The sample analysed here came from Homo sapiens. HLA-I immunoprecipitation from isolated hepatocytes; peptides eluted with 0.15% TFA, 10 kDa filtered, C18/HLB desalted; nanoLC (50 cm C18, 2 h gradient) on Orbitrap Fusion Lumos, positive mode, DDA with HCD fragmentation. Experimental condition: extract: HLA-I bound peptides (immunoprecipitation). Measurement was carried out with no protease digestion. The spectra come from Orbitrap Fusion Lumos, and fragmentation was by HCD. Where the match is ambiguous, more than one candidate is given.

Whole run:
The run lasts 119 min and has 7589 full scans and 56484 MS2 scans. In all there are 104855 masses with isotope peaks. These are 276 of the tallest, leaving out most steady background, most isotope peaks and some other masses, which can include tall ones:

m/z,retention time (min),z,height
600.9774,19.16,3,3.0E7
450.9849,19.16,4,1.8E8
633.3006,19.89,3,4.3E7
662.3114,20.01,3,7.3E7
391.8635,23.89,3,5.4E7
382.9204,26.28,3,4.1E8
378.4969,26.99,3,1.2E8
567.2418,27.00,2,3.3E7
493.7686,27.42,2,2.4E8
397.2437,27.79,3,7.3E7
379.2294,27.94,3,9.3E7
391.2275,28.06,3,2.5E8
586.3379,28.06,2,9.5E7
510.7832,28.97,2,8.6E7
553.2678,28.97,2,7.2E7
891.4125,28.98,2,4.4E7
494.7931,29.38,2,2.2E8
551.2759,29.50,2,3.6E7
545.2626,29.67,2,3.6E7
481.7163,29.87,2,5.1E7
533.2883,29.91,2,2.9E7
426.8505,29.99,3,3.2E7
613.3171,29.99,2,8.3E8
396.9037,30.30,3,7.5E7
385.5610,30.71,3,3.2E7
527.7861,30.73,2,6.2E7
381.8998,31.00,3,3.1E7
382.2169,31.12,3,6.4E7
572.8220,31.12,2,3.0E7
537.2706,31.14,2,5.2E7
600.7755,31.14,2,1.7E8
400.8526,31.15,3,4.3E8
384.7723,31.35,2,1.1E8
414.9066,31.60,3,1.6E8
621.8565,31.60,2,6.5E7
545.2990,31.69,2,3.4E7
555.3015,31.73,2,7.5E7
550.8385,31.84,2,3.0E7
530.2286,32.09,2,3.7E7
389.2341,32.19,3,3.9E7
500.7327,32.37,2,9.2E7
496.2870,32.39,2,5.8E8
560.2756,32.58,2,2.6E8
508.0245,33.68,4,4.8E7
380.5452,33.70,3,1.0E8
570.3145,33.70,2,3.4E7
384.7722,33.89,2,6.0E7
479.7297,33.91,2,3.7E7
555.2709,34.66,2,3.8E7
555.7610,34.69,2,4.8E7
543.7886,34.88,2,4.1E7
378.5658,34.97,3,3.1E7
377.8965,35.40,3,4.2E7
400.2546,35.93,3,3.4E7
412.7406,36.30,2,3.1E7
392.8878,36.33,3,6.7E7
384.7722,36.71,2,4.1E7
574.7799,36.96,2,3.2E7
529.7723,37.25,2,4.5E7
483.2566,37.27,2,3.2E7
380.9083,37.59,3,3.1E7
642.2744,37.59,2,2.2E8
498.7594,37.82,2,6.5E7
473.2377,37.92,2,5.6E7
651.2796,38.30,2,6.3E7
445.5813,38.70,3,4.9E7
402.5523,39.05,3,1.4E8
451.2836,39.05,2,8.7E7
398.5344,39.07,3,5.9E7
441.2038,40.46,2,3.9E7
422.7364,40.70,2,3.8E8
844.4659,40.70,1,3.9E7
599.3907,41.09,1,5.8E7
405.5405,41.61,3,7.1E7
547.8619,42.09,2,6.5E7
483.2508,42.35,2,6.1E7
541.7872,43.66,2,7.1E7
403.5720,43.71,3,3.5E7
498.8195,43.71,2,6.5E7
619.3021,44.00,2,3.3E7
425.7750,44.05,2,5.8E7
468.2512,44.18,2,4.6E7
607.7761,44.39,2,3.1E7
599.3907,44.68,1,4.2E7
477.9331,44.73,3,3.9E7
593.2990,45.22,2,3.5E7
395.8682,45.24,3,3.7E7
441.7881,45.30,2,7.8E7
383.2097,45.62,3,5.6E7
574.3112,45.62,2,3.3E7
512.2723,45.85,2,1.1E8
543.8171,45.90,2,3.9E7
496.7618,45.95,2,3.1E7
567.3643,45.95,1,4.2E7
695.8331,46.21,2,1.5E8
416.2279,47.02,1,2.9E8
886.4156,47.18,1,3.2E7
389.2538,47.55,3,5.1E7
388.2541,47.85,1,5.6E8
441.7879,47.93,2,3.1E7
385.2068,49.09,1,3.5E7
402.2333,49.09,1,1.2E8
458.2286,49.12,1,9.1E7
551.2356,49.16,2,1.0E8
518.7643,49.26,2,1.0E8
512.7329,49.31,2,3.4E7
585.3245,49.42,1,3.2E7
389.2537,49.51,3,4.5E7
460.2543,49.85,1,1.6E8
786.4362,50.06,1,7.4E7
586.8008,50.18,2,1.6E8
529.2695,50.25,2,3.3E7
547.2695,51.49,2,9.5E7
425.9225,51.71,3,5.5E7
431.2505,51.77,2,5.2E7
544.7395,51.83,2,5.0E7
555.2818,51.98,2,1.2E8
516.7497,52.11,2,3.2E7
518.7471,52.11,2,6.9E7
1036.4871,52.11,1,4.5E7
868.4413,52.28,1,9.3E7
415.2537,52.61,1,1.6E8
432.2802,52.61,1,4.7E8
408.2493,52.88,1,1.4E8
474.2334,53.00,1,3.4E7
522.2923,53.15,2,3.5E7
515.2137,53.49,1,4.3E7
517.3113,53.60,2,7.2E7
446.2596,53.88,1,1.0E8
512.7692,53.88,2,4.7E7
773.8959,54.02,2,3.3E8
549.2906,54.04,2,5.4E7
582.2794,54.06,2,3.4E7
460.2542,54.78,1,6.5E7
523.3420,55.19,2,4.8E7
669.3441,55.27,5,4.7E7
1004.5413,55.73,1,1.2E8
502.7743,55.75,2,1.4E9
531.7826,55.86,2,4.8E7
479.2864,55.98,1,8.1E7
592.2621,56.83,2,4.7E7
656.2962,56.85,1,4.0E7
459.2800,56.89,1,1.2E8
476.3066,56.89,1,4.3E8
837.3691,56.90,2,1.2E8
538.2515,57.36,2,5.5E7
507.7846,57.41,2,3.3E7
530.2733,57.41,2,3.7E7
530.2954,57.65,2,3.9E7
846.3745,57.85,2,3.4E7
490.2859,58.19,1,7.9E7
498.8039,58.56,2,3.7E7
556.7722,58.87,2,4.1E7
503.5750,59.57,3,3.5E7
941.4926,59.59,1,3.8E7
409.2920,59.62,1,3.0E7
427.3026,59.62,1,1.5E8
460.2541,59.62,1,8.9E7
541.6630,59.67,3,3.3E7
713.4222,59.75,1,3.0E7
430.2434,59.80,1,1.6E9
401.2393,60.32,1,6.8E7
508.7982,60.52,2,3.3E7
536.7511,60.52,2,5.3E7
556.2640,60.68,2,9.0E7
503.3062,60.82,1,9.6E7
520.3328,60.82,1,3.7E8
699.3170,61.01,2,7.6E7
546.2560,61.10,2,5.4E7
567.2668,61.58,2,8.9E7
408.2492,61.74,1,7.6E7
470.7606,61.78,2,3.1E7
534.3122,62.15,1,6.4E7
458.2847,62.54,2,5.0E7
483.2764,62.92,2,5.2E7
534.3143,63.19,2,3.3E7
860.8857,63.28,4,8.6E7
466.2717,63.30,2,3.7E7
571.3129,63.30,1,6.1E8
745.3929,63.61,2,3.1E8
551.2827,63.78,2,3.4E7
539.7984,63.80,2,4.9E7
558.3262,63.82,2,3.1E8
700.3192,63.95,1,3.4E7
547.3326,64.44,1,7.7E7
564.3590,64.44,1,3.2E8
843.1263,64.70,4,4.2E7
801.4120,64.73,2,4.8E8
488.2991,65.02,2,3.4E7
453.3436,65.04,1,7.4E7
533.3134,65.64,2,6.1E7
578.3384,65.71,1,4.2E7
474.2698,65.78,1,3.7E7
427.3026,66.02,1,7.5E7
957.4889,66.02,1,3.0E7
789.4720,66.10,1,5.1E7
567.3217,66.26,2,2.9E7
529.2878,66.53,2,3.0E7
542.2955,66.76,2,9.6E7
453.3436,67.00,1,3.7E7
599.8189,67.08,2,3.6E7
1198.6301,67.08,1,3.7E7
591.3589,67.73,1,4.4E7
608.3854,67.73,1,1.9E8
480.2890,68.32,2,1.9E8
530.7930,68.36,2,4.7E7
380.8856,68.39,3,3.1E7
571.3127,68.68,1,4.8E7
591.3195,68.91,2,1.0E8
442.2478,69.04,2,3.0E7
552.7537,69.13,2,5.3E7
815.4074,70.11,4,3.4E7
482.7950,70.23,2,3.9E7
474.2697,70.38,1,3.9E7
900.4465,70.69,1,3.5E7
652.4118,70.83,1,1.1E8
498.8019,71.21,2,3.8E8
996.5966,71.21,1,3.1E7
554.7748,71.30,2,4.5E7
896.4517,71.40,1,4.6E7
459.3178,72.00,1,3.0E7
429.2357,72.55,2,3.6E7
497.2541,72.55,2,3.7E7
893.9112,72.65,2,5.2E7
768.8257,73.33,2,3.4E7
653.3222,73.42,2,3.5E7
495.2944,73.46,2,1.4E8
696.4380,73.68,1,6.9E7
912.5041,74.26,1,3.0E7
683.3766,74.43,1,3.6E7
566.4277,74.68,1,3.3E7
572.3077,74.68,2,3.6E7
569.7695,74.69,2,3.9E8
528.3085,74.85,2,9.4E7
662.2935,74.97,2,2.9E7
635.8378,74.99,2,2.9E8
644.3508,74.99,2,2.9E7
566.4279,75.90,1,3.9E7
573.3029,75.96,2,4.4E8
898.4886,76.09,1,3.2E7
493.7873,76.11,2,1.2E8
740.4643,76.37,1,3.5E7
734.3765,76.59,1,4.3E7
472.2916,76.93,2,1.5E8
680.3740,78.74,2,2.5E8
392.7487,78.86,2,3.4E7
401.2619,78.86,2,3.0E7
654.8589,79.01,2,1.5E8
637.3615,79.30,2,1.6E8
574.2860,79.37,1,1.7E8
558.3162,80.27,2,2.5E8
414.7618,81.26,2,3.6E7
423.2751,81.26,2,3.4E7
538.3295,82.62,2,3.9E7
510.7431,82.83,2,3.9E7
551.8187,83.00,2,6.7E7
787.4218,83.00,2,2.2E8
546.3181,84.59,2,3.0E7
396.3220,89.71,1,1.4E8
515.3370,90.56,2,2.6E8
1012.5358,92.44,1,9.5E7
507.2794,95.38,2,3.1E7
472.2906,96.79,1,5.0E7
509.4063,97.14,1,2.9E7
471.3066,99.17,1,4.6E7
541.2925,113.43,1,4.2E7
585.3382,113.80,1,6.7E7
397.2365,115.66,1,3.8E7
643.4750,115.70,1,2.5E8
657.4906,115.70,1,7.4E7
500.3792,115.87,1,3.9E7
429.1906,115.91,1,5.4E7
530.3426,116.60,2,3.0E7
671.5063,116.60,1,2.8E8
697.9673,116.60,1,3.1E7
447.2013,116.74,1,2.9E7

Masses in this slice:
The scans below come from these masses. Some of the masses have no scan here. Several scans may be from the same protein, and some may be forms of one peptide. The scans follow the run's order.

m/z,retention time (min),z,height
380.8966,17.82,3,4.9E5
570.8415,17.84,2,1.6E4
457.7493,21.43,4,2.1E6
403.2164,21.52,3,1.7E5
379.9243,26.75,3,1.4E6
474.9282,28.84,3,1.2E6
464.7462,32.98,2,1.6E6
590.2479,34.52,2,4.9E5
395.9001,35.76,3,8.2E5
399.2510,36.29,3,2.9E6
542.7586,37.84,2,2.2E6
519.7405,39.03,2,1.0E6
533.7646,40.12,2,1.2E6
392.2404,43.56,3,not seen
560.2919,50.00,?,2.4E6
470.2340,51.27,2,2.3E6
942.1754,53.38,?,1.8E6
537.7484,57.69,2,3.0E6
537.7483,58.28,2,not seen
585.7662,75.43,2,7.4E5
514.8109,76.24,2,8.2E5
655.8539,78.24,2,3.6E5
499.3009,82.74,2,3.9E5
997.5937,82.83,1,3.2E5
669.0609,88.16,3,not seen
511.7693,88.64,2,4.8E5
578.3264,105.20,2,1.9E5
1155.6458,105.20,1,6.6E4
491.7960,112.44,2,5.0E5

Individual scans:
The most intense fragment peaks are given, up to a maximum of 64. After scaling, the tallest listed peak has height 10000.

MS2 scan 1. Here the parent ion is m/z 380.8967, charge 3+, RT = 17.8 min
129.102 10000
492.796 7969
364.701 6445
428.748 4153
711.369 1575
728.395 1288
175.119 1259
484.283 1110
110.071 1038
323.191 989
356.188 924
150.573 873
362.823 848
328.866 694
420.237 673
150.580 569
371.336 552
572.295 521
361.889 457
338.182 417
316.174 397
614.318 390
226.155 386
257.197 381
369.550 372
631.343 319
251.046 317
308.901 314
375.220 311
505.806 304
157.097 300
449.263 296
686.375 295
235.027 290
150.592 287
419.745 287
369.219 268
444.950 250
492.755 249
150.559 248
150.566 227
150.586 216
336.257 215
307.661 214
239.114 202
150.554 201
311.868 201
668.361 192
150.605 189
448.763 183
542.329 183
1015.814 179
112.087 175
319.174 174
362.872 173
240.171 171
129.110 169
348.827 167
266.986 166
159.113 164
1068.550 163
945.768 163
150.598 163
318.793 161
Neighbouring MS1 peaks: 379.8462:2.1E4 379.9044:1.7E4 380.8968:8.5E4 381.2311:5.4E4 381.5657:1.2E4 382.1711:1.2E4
Possible sequences:
1. GVKKPHRYR	99%
Peak assignments:
- y1+, 175.119
- y2+, 338.182
- y4+, 631.343
- y4++, 316.174
- y5+, 728.395
- y5++, 364.701
- y6++, 428.748
- y7++, 492.796
- y7+++, 328.866
- y8++, 542.329
- y8+++, 361.889
- b2+, 157.097
- y4-NH3+, 614.318
- y4-NH3++, 307.661
- y5-NH3+, 711.369
- y5-NH3++, 356.188
- y6-NH3++, 420.237
- y7-NH3++, 484.283
- a2+, 129.102
- a3+, 257.197
- prec-NH3+++, 375.220
- internal-KP, 226.155
- H immonium, 110.071
- R-NH3 immonium, 112.087

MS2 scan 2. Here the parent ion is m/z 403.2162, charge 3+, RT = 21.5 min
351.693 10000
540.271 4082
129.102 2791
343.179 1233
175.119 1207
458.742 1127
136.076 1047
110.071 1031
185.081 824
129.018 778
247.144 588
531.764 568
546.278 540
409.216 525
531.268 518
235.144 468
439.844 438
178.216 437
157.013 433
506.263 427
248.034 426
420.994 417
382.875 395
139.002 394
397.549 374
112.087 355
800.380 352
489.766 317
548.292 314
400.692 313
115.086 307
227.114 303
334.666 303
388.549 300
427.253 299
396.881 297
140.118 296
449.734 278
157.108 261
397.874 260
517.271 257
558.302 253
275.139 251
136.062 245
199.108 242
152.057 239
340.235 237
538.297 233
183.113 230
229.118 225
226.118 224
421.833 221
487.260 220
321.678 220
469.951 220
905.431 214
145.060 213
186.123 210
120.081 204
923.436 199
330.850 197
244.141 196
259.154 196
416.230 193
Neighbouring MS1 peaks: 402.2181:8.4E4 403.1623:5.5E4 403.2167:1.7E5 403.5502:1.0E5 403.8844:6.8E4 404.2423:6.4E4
Possible sequences:
1. KYVDHRFSR	95%
Peak assignments:
- y1+, 175.119
- y3+, 409.216
- y5++, 351.693
- y7++, 458.742
- y8++, 540.271
- b4+, 506.263
- b8++, 517.271
- y1-H2O+, 157.108
- y2-H2O+, 244.141
- y4-NH3+, 548.292
- y5-NH3++, 343.179
- y6-NH3+, 800.380
- y6-NH3++, 400.692
- y7-H2O++, 449.734
- y8-H2O++, 531.268
- y8-NH3++, 531.764
- b2-NH3+, 275.139
- H immonium, 110.071
- R-NH3 immonium, 112.087
- F immonium, 120.081
- Y immonium, 136.076

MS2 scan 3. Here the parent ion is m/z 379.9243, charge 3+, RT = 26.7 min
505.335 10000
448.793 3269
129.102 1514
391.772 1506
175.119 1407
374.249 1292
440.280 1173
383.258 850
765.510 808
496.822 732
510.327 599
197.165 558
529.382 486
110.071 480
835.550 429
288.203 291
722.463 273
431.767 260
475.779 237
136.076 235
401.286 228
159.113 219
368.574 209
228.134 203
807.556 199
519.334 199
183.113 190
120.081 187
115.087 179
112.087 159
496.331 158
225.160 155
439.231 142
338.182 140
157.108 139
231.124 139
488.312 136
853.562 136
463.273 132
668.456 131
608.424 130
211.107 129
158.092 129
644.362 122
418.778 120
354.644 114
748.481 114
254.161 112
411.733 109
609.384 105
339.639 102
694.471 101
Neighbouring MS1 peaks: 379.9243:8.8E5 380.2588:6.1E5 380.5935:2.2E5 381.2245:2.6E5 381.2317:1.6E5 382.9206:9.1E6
Possible sequences:
1. KLNPRKIIR	99%
Peak assignments:
- y1+, 175.119
- y2+, 288.203
- y3+, 401.286
- y4+, 529.382
- y6++, 391.772
- y7++, 448.793
- y8++, 505.335
- b5+, 609.384
- y1-H2O+, 157.108
- y1-NH3+, 158.092
- y5-NH3+, 668.456
- y6-NH3+, 765.510
- y6-NH3++, 383.258
- y7-NH3++, 440.280
- y8-NH3++, 496.822
- b2-NH3+, 225.160
- prec-NH3+++, 374.249
- internal-LN, 228.134
- internal-PR, 254.161
- internal-PRKII, 608.424
- R-NH3 immonium, 112.087

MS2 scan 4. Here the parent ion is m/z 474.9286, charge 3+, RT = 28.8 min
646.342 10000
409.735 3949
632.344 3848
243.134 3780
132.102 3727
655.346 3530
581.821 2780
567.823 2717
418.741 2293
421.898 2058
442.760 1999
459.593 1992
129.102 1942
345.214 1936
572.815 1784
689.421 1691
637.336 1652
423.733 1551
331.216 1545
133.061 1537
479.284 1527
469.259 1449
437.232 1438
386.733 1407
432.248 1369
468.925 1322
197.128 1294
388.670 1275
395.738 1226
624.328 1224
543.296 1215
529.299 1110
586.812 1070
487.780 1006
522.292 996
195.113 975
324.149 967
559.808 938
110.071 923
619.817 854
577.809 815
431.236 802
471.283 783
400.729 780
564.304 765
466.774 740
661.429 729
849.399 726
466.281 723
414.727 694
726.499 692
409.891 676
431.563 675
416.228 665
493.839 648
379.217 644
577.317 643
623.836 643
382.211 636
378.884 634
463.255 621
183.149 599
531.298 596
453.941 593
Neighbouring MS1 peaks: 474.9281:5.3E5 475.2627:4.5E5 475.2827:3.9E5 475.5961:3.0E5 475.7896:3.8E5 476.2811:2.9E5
Possible sequences:
1. EIRRYQKSTEL	99%
Peak assignments:
- y1+, 132.102
- y5+, 577.317
- b2+, 243.134
- b6++, 423.733
- b7++, 487.780
- b8++, 531.298
- b9++, 581.821
- b10++, 646.342
- b3-NH3+, 382.211
- b6-H2O++, 414.727
- b8-H2O++, 522.292
- b9-H2O++, 572.815
- b10-H2O++, 637.336
- prec-H2O+++, 468.925
- prec-H2O+++ M+1, 469.259

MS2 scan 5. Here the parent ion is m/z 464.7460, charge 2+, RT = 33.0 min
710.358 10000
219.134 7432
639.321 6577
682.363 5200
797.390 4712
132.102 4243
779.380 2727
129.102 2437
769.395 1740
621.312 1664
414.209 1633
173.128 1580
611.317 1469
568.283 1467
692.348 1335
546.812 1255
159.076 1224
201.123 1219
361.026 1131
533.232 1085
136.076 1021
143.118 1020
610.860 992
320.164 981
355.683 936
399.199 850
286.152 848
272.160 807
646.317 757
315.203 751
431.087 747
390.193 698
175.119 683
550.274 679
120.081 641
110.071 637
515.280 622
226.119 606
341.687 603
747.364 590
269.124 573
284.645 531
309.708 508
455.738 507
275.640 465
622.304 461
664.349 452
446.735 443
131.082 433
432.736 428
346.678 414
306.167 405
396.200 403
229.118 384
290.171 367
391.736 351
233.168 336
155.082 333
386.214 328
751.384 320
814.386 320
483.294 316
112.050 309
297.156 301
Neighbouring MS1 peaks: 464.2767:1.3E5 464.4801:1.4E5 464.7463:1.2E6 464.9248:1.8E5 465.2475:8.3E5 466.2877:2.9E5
Possible sequences:
1. ERQPGAASL	99%
Peak assignments:
- y1+, 132.102
- y2+, 219.134
- y3+, 290.171
- y6+, 515.280
- b2+, 286.152
- b3+, 414.209
- b5+, 568.283
- b5++, 284.645
- b6+, 639.321
- b6++, 320.164
- b7+, 710.358
- b7++, 355.683
- b8+, 797.390
- b8++, 399.199
- y2-H2O+, 201.123
- y3-H2O+, 272.160
- b2-NH3+, 269.124
- b3-H2O+, 396.200
- b5-H2O+, 550.274
- b5-H2O++, 275.640
- b6-H2O+, 621.312
- b7-H2O+, 692.348
- b7-H2O++, 346.678
- b8-H2O+, 779.380
- b8-H2O++, 390.193
- a3+, 386.214
- a7+, 682.363
- a8+, 769.395
- prec-H2O++, 455.738
- internal-AS-CO, 131.082
- internal-PG, 155.082
- internal-AS, 159.076
- internal-QP, 226.119
- internal-PGAA, 297.156

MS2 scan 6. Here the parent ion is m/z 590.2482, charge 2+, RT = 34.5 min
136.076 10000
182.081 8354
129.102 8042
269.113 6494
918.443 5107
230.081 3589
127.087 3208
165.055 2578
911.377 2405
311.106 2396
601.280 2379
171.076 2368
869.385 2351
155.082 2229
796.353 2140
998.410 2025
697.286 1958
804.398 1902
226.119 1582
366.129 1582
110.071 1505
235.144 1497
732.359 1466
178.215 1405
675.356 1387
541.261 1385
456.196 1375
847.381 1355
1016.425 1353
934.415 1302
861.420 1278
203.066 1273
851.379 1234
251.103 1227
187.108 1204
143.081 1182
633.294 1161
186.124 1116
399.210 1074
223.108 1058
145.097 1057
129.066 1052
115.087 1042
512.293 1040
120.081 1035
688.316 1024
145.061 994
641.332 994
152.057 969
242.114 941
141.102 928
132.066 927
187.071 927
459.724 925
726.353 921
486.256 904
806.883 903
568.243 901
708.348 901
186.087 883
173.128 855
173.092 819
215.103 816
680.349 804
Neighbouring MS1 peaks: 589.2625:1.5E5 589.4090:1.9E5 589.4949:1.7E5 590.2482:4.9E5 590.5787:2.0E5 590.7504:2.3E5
Possible sequences:
1. YM(ox)KEEVDSY	99%
Peak assignments:
- y1+, 182.081
- y2+, 269.113
- y7+, 869.385
- y8+, 1016.425
- b2+, 311.106
- b4+, 568.243
- b5+, 697.286
- b6+, 796.353
- b7+, 911.377
- b7++, 456.196
- b8+, 998.410
- y2-H2O+, 251.103
- y3-H2O+, 366.129
- y7-H2O+, 851.379
- b6-CH4SO+, 732.359
- b7-CH4SO+, 847.381
- b8-CH4SO+, 934.415
- internal-KEEV, 486.256
- Y immonium, 136.076

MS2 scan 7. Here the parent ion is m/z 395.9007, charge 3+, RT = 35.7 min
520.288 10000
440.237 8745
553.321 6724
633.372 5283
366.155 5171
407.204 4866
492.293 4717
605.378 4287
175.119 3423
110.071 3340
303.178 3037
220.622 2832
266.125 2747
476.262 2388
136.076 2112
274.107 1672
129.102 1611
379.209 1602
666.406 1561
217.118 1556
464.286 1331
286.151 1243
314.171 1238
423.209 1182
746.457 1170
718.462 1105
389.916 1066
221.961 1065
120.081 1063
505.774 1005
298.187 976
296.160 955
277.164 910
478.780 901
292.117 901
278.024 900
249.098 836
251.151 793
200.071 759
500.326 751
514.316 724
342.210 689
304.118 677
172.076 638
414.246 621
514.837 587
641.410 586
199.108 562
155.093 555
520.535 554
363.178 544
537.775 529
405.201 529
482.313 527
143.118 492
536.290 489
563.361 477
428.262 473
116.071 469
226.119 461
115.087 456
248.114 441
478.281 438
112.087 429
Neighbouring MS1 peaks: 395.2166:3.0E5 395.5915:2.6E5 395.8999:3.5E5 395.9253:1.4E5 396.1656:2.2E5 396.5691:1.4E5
Possible sequences:
1. RSYLIIHQR	99%
Peak assignments:
- y1+, 175.119
- y2+, 303.178
- y3+, 440.237
- y3++, 220.622
- y4+, 553.321
- y4++, 277.164
- y5+, 666.406
- b3+, 407.204
- b4+, 520.288
- b5+, 633.372
- b6+, 746.457
- y2-NH3+, 286.151
- y3-NH3+, 423.209
- y4-NH3+, 536.290
- a3+, 379.209
- a4+, 492.293
- a5+, 605.378
- a6+, 718.462
- internal-IH, 251.151
- internal-HQ, 266.125
- H immonium, 110.071
- R-NH3 immonium, 112.087
- Y immonium, 136.076

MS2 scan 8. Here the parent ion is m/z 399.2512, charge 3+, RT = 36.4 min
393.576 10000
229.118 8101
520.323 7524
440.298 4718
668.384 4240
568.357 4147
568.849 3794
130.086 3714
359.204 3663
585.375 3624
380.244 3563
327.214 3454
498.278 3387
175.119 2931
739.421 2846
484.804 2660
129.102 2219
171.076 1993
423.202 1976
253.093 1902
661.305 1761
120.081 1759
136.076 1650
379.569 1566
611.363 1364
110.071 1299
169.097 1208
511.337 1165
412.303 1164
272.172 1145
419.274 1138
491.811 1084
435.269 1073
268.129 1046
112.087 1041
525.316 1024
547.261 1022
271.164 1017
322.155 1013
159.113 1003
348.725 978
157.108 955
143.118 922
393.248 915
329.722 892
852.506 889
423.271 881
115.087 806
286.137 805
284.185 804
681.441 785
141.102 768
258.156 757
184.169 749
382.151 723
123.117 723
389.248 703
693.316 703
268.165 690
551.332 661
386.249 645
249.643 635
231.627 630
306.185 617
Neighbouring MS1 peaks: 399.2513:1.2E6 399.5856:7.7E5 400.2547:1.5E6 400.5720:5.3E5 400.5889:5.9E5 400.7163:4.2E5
Possible sequences:
1. RAVLAGLRSPR	99%
Peak assignments:
- y1+, 175.119
- y2+, 272.172
- y3+, 359.204
- y4++, 258.156
- y8++, 435.269
- y9++, 484.804
- y10++, 520.323
- b3+, 327.214
- b4+, 440.298
- b5+, 511.337
- b6+, 568.357
- b7+, 681.441
- b8++, 419.274
- y1-H2O+, 157.108
- y4-NH3+, 498.278
- y4-NH3++, 249.643
- y5-NH3+, 611.363
- y5-NH3++, 306.185
- y6-NH3+, 668.384
- y7-NH3+, 739.421
- y8-NH3+, 852.506
- b4-NH3+, 423.271
- b6-NH3+, 551.332
- a4+, 412.303
- prec-H2O+++, 393.248
- prec-NH3+++, 393.576
- R-NH3 immonium, 112.087

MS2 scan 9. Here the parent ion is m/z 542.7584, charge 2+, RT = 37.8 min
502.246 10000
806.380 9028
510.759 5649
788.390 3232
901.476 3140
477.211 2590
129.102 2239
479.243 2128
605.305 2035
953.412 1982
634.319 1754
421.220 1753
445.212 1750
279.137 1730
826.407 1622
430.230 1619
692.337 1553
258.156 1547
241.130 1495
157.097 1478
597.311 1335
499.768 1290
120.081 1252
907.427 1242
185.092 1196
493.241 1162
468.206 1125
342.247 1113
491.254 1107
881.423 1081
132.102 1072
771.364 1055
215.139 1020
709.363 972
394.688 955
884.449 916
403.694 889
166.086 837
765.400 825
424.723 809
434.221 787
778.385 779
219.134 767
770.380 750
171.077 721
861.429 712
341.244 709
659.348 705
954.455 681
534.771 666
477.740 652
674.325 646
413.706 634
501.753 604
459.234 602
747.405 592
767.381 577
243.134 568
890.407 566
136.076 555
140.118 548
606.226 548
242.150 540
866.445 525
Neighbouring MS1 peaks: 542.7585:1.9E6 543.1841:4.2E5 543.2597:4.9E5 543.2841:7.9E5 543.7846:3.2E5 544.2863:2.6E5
Possible sequences:
1. TRYPSSNM(ox)L	99%
Peak assignments:
- y1+, 132.102
- y2+, 279.137
- b2+, 258.156
- b3+, 421.220
- b5+, 605.305
- b6+, 692.337
- b7+, 806.380
- b7++, 403.694
- b8+, 953.412
- b8++, 477.211
- y2-CH4SO+, 215.139
- b2-NH3+, 241.130
- b6-H2O+, 674.325
- b7-H2O++, 394.688
- b8-H2O++, 468.206
- a7+, 778.385
- prec-CH4SO++, 510.759
- Y immonium, 136.076

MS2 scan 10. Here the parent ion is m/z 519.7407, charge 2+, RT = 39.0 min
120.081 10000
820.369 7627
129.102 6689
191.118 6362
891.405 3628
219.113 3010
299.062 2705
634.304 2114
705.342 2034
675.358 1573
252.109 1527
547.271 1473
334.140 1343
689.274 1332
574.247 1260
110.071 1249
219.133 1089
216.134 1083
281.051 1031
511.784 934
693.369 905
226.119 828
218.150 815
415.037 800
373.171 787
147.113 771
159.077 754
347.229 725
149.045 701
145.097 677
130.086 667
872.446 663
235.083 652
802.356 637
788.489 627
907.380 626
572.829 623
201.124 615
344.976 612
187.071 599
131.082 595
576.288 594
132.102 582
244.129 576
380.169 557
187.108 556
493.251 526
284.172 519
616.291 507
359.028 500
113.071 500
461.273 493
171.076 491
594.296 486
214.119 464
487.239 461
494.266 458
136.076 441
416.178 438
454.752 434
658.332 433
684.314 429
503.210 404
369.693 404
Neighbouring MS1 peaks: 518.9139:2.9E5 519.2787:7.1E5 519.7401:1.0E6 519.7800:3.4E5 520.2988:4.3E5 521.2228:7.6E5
Possible sequences:
1. FADASKGDDL	99%
Peak assignments:
- y1+, 132.102
- y5+, 547.271
- y6+, 634.304
- y7+, 705.342
- y8+, 820.369
- y9+, 891.405
- b2+, 219.113
- b3+, 334.140
- b9+, 907.380
- y6-H2O+, 616.291
- y8-H2O+, 802.356
- a2+, 191.118
- internal-AS-CO, 131.082
- internal-AS, 159.077
- internal-AD, 187.071
- internal-SK, 216.134
- internal-KGDD, 416.178
- F immonium, 120.081

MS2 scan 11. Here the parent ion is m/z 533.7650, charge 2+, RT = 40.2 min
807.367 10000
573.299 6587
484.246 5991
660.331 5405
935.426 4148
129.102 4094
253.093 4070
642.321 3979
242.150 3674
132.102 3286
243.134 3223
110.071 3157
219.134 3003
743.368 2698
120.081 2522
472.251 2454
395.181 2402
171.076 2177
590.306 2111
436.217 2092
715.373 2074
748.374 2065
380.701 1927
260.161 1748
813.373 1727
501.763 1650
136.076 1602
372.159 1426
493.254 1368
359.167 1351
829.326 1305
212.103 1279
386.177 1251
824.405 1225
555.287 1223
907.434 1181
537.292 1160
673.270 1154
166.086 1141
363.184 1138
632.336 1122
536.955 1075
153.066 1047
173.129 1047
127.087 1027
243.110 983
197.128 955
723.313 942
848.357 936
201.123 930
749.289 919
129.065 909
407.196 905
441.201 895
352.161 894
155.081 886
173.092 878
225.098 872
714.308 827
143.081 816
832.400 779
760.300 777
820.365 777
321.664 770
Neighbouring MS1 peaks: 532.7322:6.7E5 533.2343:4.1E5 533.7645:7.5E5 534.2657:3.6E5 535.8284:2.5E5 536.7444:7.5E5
Possible sequences:
1. SRDLTSM(ox)QL	99%
Peak assignments:
- y1+, 132.102
- y2+, 260.161
- y3+, 407.196
- b3+, 359.167
- b4+, 472.251
- b5+, 573.299
- b6+, 660.331
- b7+, 807.367
- b8+, 935.426
- y2-H2O+, 242.150
- y2-NH3+, 243.134
- b5-H2O+, 555.287
- b6-H2O+, 642.321
- b6-H2O++, 321.664
- b7-CH4SO+, 743.368
- b7-H2O++, 395.181
- a6+, 632.336
- a8+, 907.434
- prec-CH4SO++, 501.763

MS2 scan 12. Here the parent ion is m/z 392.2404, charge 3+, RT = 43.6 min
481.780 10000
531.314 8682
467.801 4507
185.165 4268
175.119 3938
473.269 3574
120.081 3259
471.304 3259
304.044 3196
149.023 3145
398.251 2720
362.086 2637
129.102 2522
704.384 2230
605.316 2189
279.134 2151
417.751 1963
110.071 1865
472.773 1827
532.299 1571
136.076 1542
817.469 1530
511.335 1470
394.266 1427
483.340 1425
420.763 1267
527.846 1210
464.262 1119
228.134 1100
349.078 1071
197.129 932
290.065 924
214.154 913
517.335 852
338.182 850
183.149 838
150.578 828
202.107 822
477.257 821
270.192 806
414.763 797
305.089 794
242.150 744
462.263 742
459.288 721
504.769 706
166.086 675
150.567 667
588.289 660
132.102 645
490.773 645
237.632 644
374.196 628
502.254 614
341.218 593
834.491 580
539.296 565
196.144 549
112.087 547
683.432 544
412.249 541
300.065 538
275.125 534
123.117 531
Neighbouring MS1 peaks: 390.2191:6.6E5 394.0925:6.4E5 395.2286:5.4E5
Possible sequences:
1. IVQLVQRYR	99%
Peak assignments:
- y1+, 175.119
- y2+, 338.182
- y6+, 834.491
- y6++, 417.751
- y7++, 481.780
- y8++, 531.314
- b3+, 341.218
- y3-NH3+, 477.257
- y4-NH3+, 605.316
- y5-NH3+, 704.384
- y6-NH3+, 817.469
- y7-NH3++, 473.269
- a2+, 185.165
- internal-QL-CO, 214.154
- internal-VQ, 228.134
- internal-QL, 242.150
- R-NH3 immonium, 112.087
- Y immonium, 136.076

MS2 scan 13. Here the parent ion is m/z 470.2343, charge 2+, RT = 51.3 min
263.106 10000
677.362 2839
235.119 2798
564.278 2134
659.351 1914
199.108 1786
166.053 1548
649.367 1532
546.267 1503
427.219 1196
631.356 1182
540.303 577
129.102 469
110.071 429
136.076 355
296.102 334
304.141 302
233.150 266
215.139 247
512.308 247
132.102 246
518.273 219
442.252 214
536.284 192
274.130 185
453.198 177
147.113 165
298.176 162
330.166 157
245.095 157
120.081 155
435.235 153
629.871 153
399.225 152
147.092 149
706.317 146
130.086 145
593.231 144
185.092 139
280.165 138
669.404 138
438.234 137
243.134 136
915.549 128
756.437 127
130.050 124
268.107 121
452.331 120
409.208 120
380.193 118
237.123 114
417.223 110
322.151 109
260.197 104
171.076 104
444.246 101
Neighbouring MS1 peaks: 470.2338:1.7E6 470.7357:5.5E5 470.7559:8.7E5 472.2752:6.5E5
Possible sequences:
1. HPSLEIPM(ox)	99%
Peak assignments:
- y1+, 166.053
- y2+, 263.106
- b2+, 235.119
- b3+, 322.151
- b4+, 435.235
- b5+, 564.278
- b6+, 677.362
- y2-CH4SO+, 199.108
- y2-H2O+, 245.095
- b3-H2O+, 304.141
- b4-H2O+, 417.223
- b5-H2O+, 546.267
- b6-H2O+, 659.351
- a5+, 536.284
- a6+, 649.367
- prec-CH4SO++, 438.234
- internal-PS, 185.092
- internal-LE-CO, 215.139
- internal-LE, 243.134
- internal-PSL-H2O, 280.165
- internal-PSL, 298.176
- internal-SLE, 330.166
- internal-PSLE, 427.219
- internal-PSLEI, 540.303
- H immonium, 110.071

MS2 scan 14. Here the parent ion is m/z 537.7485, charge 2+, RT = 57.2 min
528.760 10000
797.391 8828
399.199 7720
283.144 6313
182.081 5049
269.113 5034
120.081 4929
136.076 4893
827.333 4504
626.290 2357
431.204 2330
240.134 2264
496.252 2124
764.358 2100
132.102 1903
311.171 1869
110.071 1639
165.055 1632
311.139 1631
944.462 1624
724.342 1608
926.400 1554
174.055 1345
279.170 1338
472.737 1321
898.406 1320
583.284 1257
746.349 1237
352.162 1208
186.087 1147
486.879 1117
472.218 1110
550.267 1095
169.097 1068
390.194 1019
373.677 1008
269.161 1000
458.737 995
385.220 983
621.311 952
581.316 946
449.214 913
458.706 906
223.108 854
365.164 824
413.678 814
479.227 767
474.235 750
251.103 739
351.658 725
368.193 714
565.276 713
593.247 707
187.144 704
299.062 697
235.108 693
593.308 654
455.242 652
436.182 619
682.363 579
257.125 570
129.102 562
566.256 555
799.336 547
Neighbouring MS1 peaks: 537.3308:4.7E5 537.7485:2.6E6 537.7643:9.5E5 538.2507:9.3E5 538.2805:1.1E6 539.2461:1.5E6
Possible sequences:
1. YFPAAAGQSY	99%
Peak assignments:
- y1+, 182.081
- y2+, 269.113
- y8+, 764.358
- b2+, 311.139
- b4+, 479.227
- b5+, 550.267
- y2-H2O+, 251.103
- y4-H2O+, 436.182
- y8-H2O+, 746.349
- a2+, 283.144
- internal-PAA, 240.134
- internal-AGQ, 257.125
- internal-PAAA, 311.171
- internal-PAAAG, 368.193
- internal-PAAAGQ, 496.252
- F immonium, 120.081
- Y immonium, 136.076

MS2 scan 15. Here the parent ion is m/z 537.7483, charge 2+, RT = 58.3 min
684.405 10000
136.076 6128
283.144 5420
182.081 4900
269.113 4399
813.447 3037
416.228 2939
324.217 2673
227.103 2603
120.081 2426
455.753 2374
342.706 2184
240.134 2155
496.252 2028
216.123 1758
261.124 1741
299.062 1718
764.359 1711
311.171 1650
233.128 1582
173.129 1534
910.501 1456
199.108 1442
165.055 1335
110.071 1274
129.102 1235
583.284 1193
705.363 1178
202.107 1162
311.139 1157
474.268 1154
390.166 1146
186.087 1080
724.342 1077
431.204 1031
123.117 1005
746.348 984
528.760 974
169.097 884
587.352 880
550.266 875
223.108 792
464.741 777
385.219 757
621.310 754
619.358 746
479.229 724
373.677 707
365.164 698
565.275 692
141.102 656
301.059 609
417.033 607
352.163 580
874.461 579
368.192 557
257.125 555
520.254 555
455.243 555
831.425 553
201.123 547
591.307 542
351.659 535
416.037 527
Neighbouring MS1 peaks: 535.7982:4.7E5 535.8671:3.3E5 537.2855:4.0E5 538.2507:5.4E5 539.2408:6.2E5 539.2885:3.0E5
Same precursor as scan 14. The peaks in common include scan 14's b2+, b4+, b5+, y1+, y2+ and y8+.
Possible sequences:
1. YFPAAAGQSY	99%
Peak assignments:
- y1+, 182.081
- y2+, 269.113
- y8+, 764.359
- b2+, 311.139
- b4+, 479.229
- b5+, 550.266
- b6+, 621.310
- y8-H2O+, 746.348
- a2+, 283.144
- internal-PAA, 240.134
- internal-AGQ, 257.125
- internal-PAAA, 311.171
- internal-PAAAG, 368.192
- internal-PAAAGQ, 496.252
- F immonium, 120.081
- Y immonium, 136.076

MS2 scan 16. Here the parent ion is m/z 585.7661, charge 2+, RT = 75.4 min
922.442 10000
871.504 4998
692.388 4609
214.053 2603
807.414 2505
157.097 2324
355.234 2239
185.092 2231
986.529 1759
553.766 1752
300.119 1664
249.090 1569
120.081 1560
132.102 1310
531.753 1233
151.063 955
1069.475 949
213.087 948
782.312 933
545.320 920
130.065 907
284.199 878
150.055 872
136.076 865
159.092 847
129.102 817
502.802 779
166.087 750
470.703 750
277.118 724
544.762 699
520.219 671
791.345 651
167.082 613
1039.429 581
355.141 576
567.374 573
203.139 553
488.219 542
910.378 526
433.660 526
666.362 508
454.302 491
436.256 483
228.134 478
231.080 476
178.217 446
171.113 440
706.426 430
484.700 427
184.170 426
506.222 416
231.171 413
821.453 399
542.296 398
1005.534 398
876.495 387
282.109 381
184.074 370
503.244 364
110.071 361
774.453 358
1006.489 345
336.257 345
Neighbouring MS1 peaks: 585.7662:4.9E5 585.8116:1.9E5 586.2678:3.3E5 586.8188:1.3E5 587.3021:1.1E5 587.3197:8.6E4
Possible sequences:
1. TM(ox)DDFRWAL	99%
Peak assignments:
- y1+, 132.102
- y2+, 203.139
- y4+, 545.320
- y5+, 692.388
- y6+, 807.414
- y7+, 922.442
- y8+, 1069.475
- b2+, 249.090
- b6+, 782.312
- b7++, 484.700
- b8+, 1039.429
- b8++, 520.219
- b2-CH4SO+, 185.092
- b2-H2O+, 231.080
- b3-CH4SO+, 300.119
- prec-CH4SO++, 553.766
- F immonium, 120.081
- W immonium, 159.092

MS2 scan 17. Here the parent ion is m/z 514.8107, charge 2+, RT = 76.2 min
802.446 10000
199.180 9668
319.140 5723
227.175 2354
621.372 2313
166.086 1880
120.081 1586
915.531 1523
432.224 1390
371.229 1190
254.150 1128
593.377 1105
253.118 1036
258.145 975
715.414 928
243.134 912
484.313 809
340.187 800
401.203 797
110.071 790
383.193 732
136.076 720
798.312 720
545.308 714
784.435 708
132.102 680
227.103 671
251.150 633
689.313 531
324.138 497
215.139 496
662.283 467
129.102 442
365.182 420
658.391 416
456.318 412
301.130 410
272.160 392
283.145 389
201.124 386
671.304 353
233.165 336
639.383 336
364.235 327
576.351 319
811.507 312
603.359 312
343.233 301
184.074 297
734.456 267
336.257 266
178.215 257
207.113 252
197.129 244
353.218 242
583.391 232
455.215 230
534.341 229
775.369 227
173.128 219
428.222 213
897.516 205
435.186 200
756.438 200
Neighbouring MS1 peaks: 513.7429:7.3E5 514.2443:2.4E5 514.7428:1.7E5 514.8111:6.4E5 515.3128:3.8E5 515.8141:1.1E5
Possible sequences:
1. IISGLLLHY	99%
Peak assignments:
- y2+, 319.140
- y3+, 432.224
- y4+, 545.308
- y5+, 658.391
- y6+, 715.414
- y7+, 802.446
- y8+, 915.531
- b2+, 227.175
- b4+, 371.229
- b5+, 484.313
- y2-H2O+, 301.130
- y7-H2O+, 784.435
- y8-H2O+, 897.516
- b4-H2O+, 353.218
- a2+, 199.180
- a4+, 343.233
- a5+, 456.318
- internal-IS-CO, 173.128
- internal-IS, 201.124
- internal-LH, 251.150
- internal-ISG, 258.145
- internal-LLH, 364.235
- H immonium, 110.071
- Y immonium, 136.076

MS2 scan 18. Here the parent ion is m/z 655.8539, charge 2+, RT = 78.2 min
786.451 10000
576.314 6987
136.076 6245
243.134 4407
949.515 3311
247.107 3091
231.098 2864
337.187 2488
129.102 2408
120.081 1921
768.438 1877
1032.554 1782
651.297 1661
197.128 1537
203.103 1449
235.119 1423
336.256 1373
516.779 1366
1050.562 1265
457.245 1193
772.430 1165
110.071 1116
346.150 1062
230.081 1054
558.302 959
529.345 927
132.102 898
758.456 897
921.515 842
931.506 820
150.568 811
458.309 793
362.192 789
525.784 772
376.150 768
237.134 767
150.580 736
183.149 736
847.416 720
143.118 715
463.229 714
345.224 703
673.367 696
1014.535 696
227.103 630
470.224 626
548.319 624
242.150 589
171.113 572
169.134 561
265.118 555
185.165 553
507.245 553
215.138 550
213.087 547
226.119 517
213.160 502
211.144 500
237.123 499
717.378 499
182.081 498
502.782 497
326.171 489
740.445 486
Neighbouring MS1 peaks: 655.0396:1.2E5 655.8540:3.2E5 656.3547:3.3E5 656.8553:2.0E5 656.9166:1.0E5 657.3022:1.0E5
Possible sequences:
1. HPEVLPIYTEL	99%
Peak assignments:
- y1+, 132.102
- y3+, 362.192
- b2+, 235.119
- b4+, 463.229
- b5+, 576.314
- b6+, 673.367
- b6++, 337.187
- b7+, 786.451
- b8+, 949.515
- b9+, 1050.562
- b9++, 525.784
- y2-H2O+, 243.134
- y4-H2O+, 507.245
- y6-H2O+, 717.378
- b3-H2O+, 346.150
- b5-H2O+, 558.302
- b7-H2O+, 768.438
- b8-H2O+, 931.506
- b9-H2O+, 1032.554
- b9-H2O++, 516.779
- a5+, 548.319
- a7+, 758.456
- a8+, 921.515
- internal-LP-CO, 183.149
- internal-VL-CO, 185.165
- internal-TE-CO, 203.103
- internal-LP, 211.144
- internal-TE-H2O, 213.087
- internal-VL, 213.160
- internal-PE, 227.103
- internal-TE, 231.098
- internal-YT-CO, 237.123
- internal-YT-H2O, 247.107
- internal-YT, 265.118
- internal-PEV, 326.171
- H immonium, 110.071
- Y immonium, 136.076

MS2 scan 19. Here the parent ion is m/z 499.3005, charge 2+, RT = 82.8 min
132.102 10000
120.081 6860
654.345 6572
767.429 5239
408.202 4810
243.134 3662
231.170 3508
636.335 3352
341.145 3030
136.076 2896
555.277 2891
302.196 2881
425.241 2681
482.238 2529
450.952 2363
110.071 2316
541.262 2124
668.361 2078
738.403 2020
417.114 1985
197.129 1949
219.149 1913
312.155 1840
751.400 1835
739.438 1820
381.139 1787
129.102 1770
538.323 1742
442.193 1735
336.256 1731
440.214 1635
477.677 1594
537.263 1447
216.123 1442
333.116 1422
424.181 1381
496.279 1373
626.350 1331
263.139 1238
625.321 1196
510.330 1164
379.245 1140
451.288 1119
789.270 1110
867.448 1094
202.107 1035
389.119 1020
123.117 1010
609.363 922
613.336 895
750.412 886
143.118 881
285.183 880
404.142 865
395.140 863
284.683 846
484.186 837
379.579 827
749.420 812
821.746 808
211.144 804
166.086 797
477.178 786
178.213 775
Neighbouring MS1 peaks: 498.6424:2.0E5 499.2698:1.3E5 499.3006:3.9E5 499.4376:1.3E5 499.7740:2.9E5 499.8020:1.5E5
Possible sequences:
1. VPNETIIVL	99%
Peak assignments:
- y1+, 132.102
- y2+, 231.170
- b2+, 197.129
- b4+, 440.214
- b5+, 541.262
- b6+, 654.345
- b7+, 767.429
- b6-H2O+, 636.335
- b7-H2O+, 749.420
- a6+, 626.350
- a7+, 739.438
- internal-PNE, 341.145
- internal-PNET, 442.193
- internal-PNETI, 555.277
- internal-PNETII, 668.361

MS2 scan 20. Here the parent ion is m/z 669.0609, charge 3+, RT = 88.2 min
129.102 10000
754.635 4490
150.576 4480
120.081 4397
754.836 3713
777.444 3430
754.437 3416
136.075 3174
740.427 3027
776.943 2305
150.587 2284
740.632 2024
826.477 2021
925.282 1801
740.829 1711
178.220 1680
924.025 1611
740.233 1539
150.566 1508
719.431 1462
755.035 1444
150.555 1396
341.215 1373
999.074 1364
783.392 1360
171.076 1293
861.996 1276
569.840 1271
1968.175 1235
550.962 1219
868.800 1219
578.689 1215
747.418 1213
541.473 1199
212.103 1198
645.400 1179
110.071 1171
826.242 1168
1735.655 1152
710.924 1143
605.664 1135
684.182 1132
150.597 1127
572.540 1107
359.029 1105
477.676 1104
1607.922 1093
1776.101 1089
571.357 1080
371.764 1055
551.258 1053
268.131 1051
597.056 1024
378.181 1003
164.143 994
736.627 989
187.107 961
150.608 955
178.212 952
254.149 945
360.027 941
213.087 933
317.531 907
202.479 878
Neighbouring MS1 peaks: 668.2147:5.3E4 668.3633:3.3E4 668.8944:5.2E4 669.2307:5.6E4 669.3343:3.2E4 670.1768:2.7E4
Possible sequences: unassigned

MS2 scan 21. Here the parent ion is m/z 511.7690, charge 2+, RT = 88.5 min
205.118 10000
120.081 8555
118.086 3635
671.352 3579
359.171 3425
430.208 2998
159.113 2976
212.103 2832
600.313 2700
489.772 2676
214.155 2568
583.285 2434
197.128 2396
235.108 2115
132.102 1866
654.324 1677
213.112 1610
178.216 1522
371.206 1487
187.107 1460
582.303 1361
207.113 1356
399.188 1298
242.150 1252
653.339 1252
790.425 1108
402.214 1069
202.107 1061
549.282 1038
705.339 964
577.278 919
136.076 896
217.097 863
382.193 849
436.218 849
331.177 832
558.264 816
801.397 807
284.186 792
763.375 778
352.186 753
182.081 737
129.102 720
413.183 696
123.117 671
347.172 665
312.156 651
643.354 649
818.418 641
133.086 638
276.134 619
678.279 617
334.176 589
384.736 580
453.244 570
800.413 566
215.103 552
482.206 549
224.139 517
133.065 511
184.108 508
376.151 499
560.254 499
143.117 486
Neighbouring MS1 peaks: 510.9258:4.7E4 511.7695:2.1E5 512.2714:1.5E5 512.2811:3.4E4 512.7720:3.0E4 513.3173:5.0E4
Possible sequences:
1. QLPNFAFSV	98%
Peak assignments:
- y1+, 118.086
- y2+, 205.118
- y3+, 352.186
- b2+, 242.150
- b4+, 453.244
- b5+, 600.313
- b6+, 671.352
- b7+, 818.418
- y2-H2O+, 187.107
- y3-H2O+, 334.176
- y7-H2O+, 763.375
- b2-H2O+, 224.139
- b4-NH3+, 436.218
- b5-H2O+, 582.303
- b5-NH3+, 583.285
- b6-H2O+, 653.339
- b6-NH3+, 654.324
- b7-H2O+, 800.413
- b7-NH3+, 801.397
- a2+, 214.155
- a6+, 643.354
- a7+, 790.425
- internal-PN-CO, 184.108
- internal-FS-CO, 207.113
- internal-PN, 212.103
- internal-FS-H2O, 217.097
- internal-FS, 235.108
- internal-PNF, 359.171
- internal-PNFA, 430.208
- internal-PNFAF, 577.278
- F immonium, 120.081

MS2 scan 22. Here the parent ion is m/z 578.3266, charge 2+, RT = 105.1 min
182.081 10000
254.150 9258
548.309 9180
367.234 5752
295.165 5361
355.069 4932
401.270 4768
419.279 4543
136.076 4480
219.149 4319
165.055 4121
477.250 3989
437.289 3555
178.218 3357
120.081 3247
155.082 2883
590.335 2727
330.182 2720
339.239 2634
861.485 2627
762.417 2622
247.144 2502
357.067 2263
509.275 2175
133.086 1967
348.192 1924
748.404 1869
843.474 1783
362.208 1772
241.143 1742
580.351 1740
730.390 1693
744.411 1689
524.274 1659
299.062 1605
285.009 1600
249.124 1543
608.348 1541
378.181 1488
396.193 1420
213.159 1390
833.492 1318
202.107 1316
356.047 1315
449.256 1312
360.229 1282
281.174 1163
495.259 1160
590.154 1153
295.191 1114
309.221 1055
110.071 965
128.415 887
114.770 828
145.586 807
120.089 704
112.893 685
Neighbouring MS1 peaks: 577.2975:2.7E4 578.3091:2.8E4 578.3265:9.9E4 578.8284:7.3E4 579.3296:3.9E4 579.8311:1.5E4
Possible sequences:
1. VFTFIPGVLY	99%
Peak assignments:
- y1+, 182.081
- y2+, 295.165
- y5+, 548.309
- b2+, 247.144
- b3+, 348.192
- b4+, 495.259
- b5+, 608.348
- b7+, 762.417
- b8+, 861.485
- b3-H2O+, 330.182
- b4-H2O+, 477.250
- b5-H2O+, 590.335
- b7-H2O+, 744.411
- b8-H2O+, 843.474
- a2+, 219.149
- a5+, 580.351
- a8+, 833.492
- internal-PG, 155.082
- internal-VL, 213.159
- internal-FT, 249.124
- internal-PGV, 254.150
- internal-TFI, 362.208
- internal-IPGV, 367.234
- internal-FTF-H2O, 378.181
- internal-FTF, 396.193
- internal-FTFI, 509.275
- F immonium, 120.081
- Y immonium, 136.076

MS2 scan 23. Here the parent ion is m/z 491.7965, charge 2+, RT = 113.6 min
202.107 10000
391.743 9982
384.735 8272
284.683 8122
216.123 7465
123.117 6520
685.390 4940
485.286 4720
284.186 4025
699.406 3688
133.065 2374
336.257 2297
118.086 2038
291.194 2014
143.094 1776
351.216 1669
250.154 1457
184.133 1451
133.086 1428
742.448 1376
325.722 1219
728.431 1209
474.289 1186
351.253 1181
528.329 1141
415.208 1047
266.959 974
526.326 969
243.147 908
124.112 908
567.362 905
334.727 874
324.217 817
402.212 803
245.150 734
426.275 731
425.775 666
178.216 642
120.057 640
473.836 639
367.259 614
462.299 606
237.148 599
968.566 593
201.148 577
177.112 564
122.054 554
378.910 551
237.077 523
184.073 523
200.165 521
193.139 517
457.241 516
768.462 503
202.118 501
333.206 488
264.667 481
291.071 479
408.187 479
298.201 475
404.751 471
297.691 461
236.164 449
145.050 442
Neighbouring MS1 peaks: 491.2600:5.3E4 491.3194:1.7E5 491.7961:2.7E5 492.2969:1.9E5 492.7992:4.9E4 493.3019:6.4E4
Possible sequences: unassigned

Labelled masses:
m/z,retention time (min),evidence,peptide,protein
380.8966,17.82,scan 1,GVKKPHRYR,H3C15 (or a close relative)
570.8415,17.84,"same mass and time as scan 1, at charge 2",GVKKPHRYR,H3C15 (or a close relative)
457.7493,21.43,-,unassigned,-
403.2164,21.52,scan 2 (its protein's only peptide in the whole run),KYVDHRFSR,ASAP1 (rests on one peptide)
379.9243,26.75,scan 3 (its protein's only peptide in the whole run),KLNPRKIIR,RIOK3 (rests on one peptide)
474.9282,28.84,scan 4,EIRRYQKSTEL,H3C15 (or a close relative)
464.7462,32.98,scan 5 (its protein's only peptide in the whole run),ERQPGAASL,FAM83H (rests on one peptide)
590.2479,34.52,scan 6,YM(ox)KEEVDSY,ACACB
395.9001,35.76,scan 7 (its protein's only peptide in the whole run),RSYLIIHQR,ZNF397 (rests on one peptide)
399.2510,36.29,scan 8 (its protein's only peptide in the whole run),RAVLAGLRSPR,TPST2 (rests on one peptide)
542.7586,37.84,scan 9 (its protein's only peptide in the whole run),TRYPSSNM(ox)L,PROX1 (rests on one peptide)
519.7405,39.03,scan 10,FADASKGDDL,EIF1
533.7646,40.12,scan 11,SRDLTSM(ox)QL,ATP9B
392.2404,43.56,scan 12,IVQLVQRYR,ACACB (or a close relative)
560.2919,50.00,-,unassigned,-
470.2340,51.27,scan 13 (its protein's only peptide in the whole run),HPSLEIPM(ox),PRPSAP2 (rests on one peptide)
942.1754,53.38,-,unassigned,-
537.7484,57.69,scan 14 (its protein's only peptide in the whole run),YFPAAAGQSY,CFHR4 (rests on one peptide)
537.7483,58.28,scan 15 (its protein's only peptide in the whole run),YFPAAAGQSY,CFHR4 (rests on one peptide)
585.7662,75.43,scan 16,TM(ox)DDFRWAL,VCP
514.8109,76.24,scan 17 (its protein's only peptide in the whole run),IISGLLLHY,VSIG10 (rests on one peptide)
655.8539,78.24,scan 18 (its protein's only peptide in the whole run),HPEVLPIYTEL,SLC38A3 (or a close relative) (rests on one peptide)
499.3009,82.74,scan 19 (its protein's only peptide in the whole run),VPNETIIVL,MS4A6A (rests on one peptide)
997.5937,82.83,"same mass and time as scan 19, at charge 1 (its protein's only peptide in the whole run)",VPNETIIVL,MS4A6A (rests on one peptide)
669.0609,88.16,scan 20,unassigned,-
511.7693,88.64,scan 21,QLPNFAFSV,TCF25
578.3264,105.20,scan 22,VFTFIPGVLY,ATP9B
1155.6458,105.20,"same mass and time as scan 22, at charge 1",VFTFIPGVLY,ATP9B
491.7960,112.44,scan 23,unassigned,-

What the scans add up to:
- Scans 1 and 4: 2 peptides of Histone H3.2 (H3C15, Q71DI3). These scans cover residues 35-43 and 51-61 of its 136 residues. Each could also come from a close relative.
- Scans 6 and 12: 2 peptides of Acetyl-CoA carboxylase 2 (ACACB, O00763). These scans cover residues 869-877 and 1111-1119 of its 2458 residues. 1 of the peptides could also come from a close relative.
- Scans 11 and 22: 2 peptides of Probable phospholipid-transporting ATPase IIB (ATP9B, O43861). These scans cover residues 142-151 and 607-615 of its 1147 residues.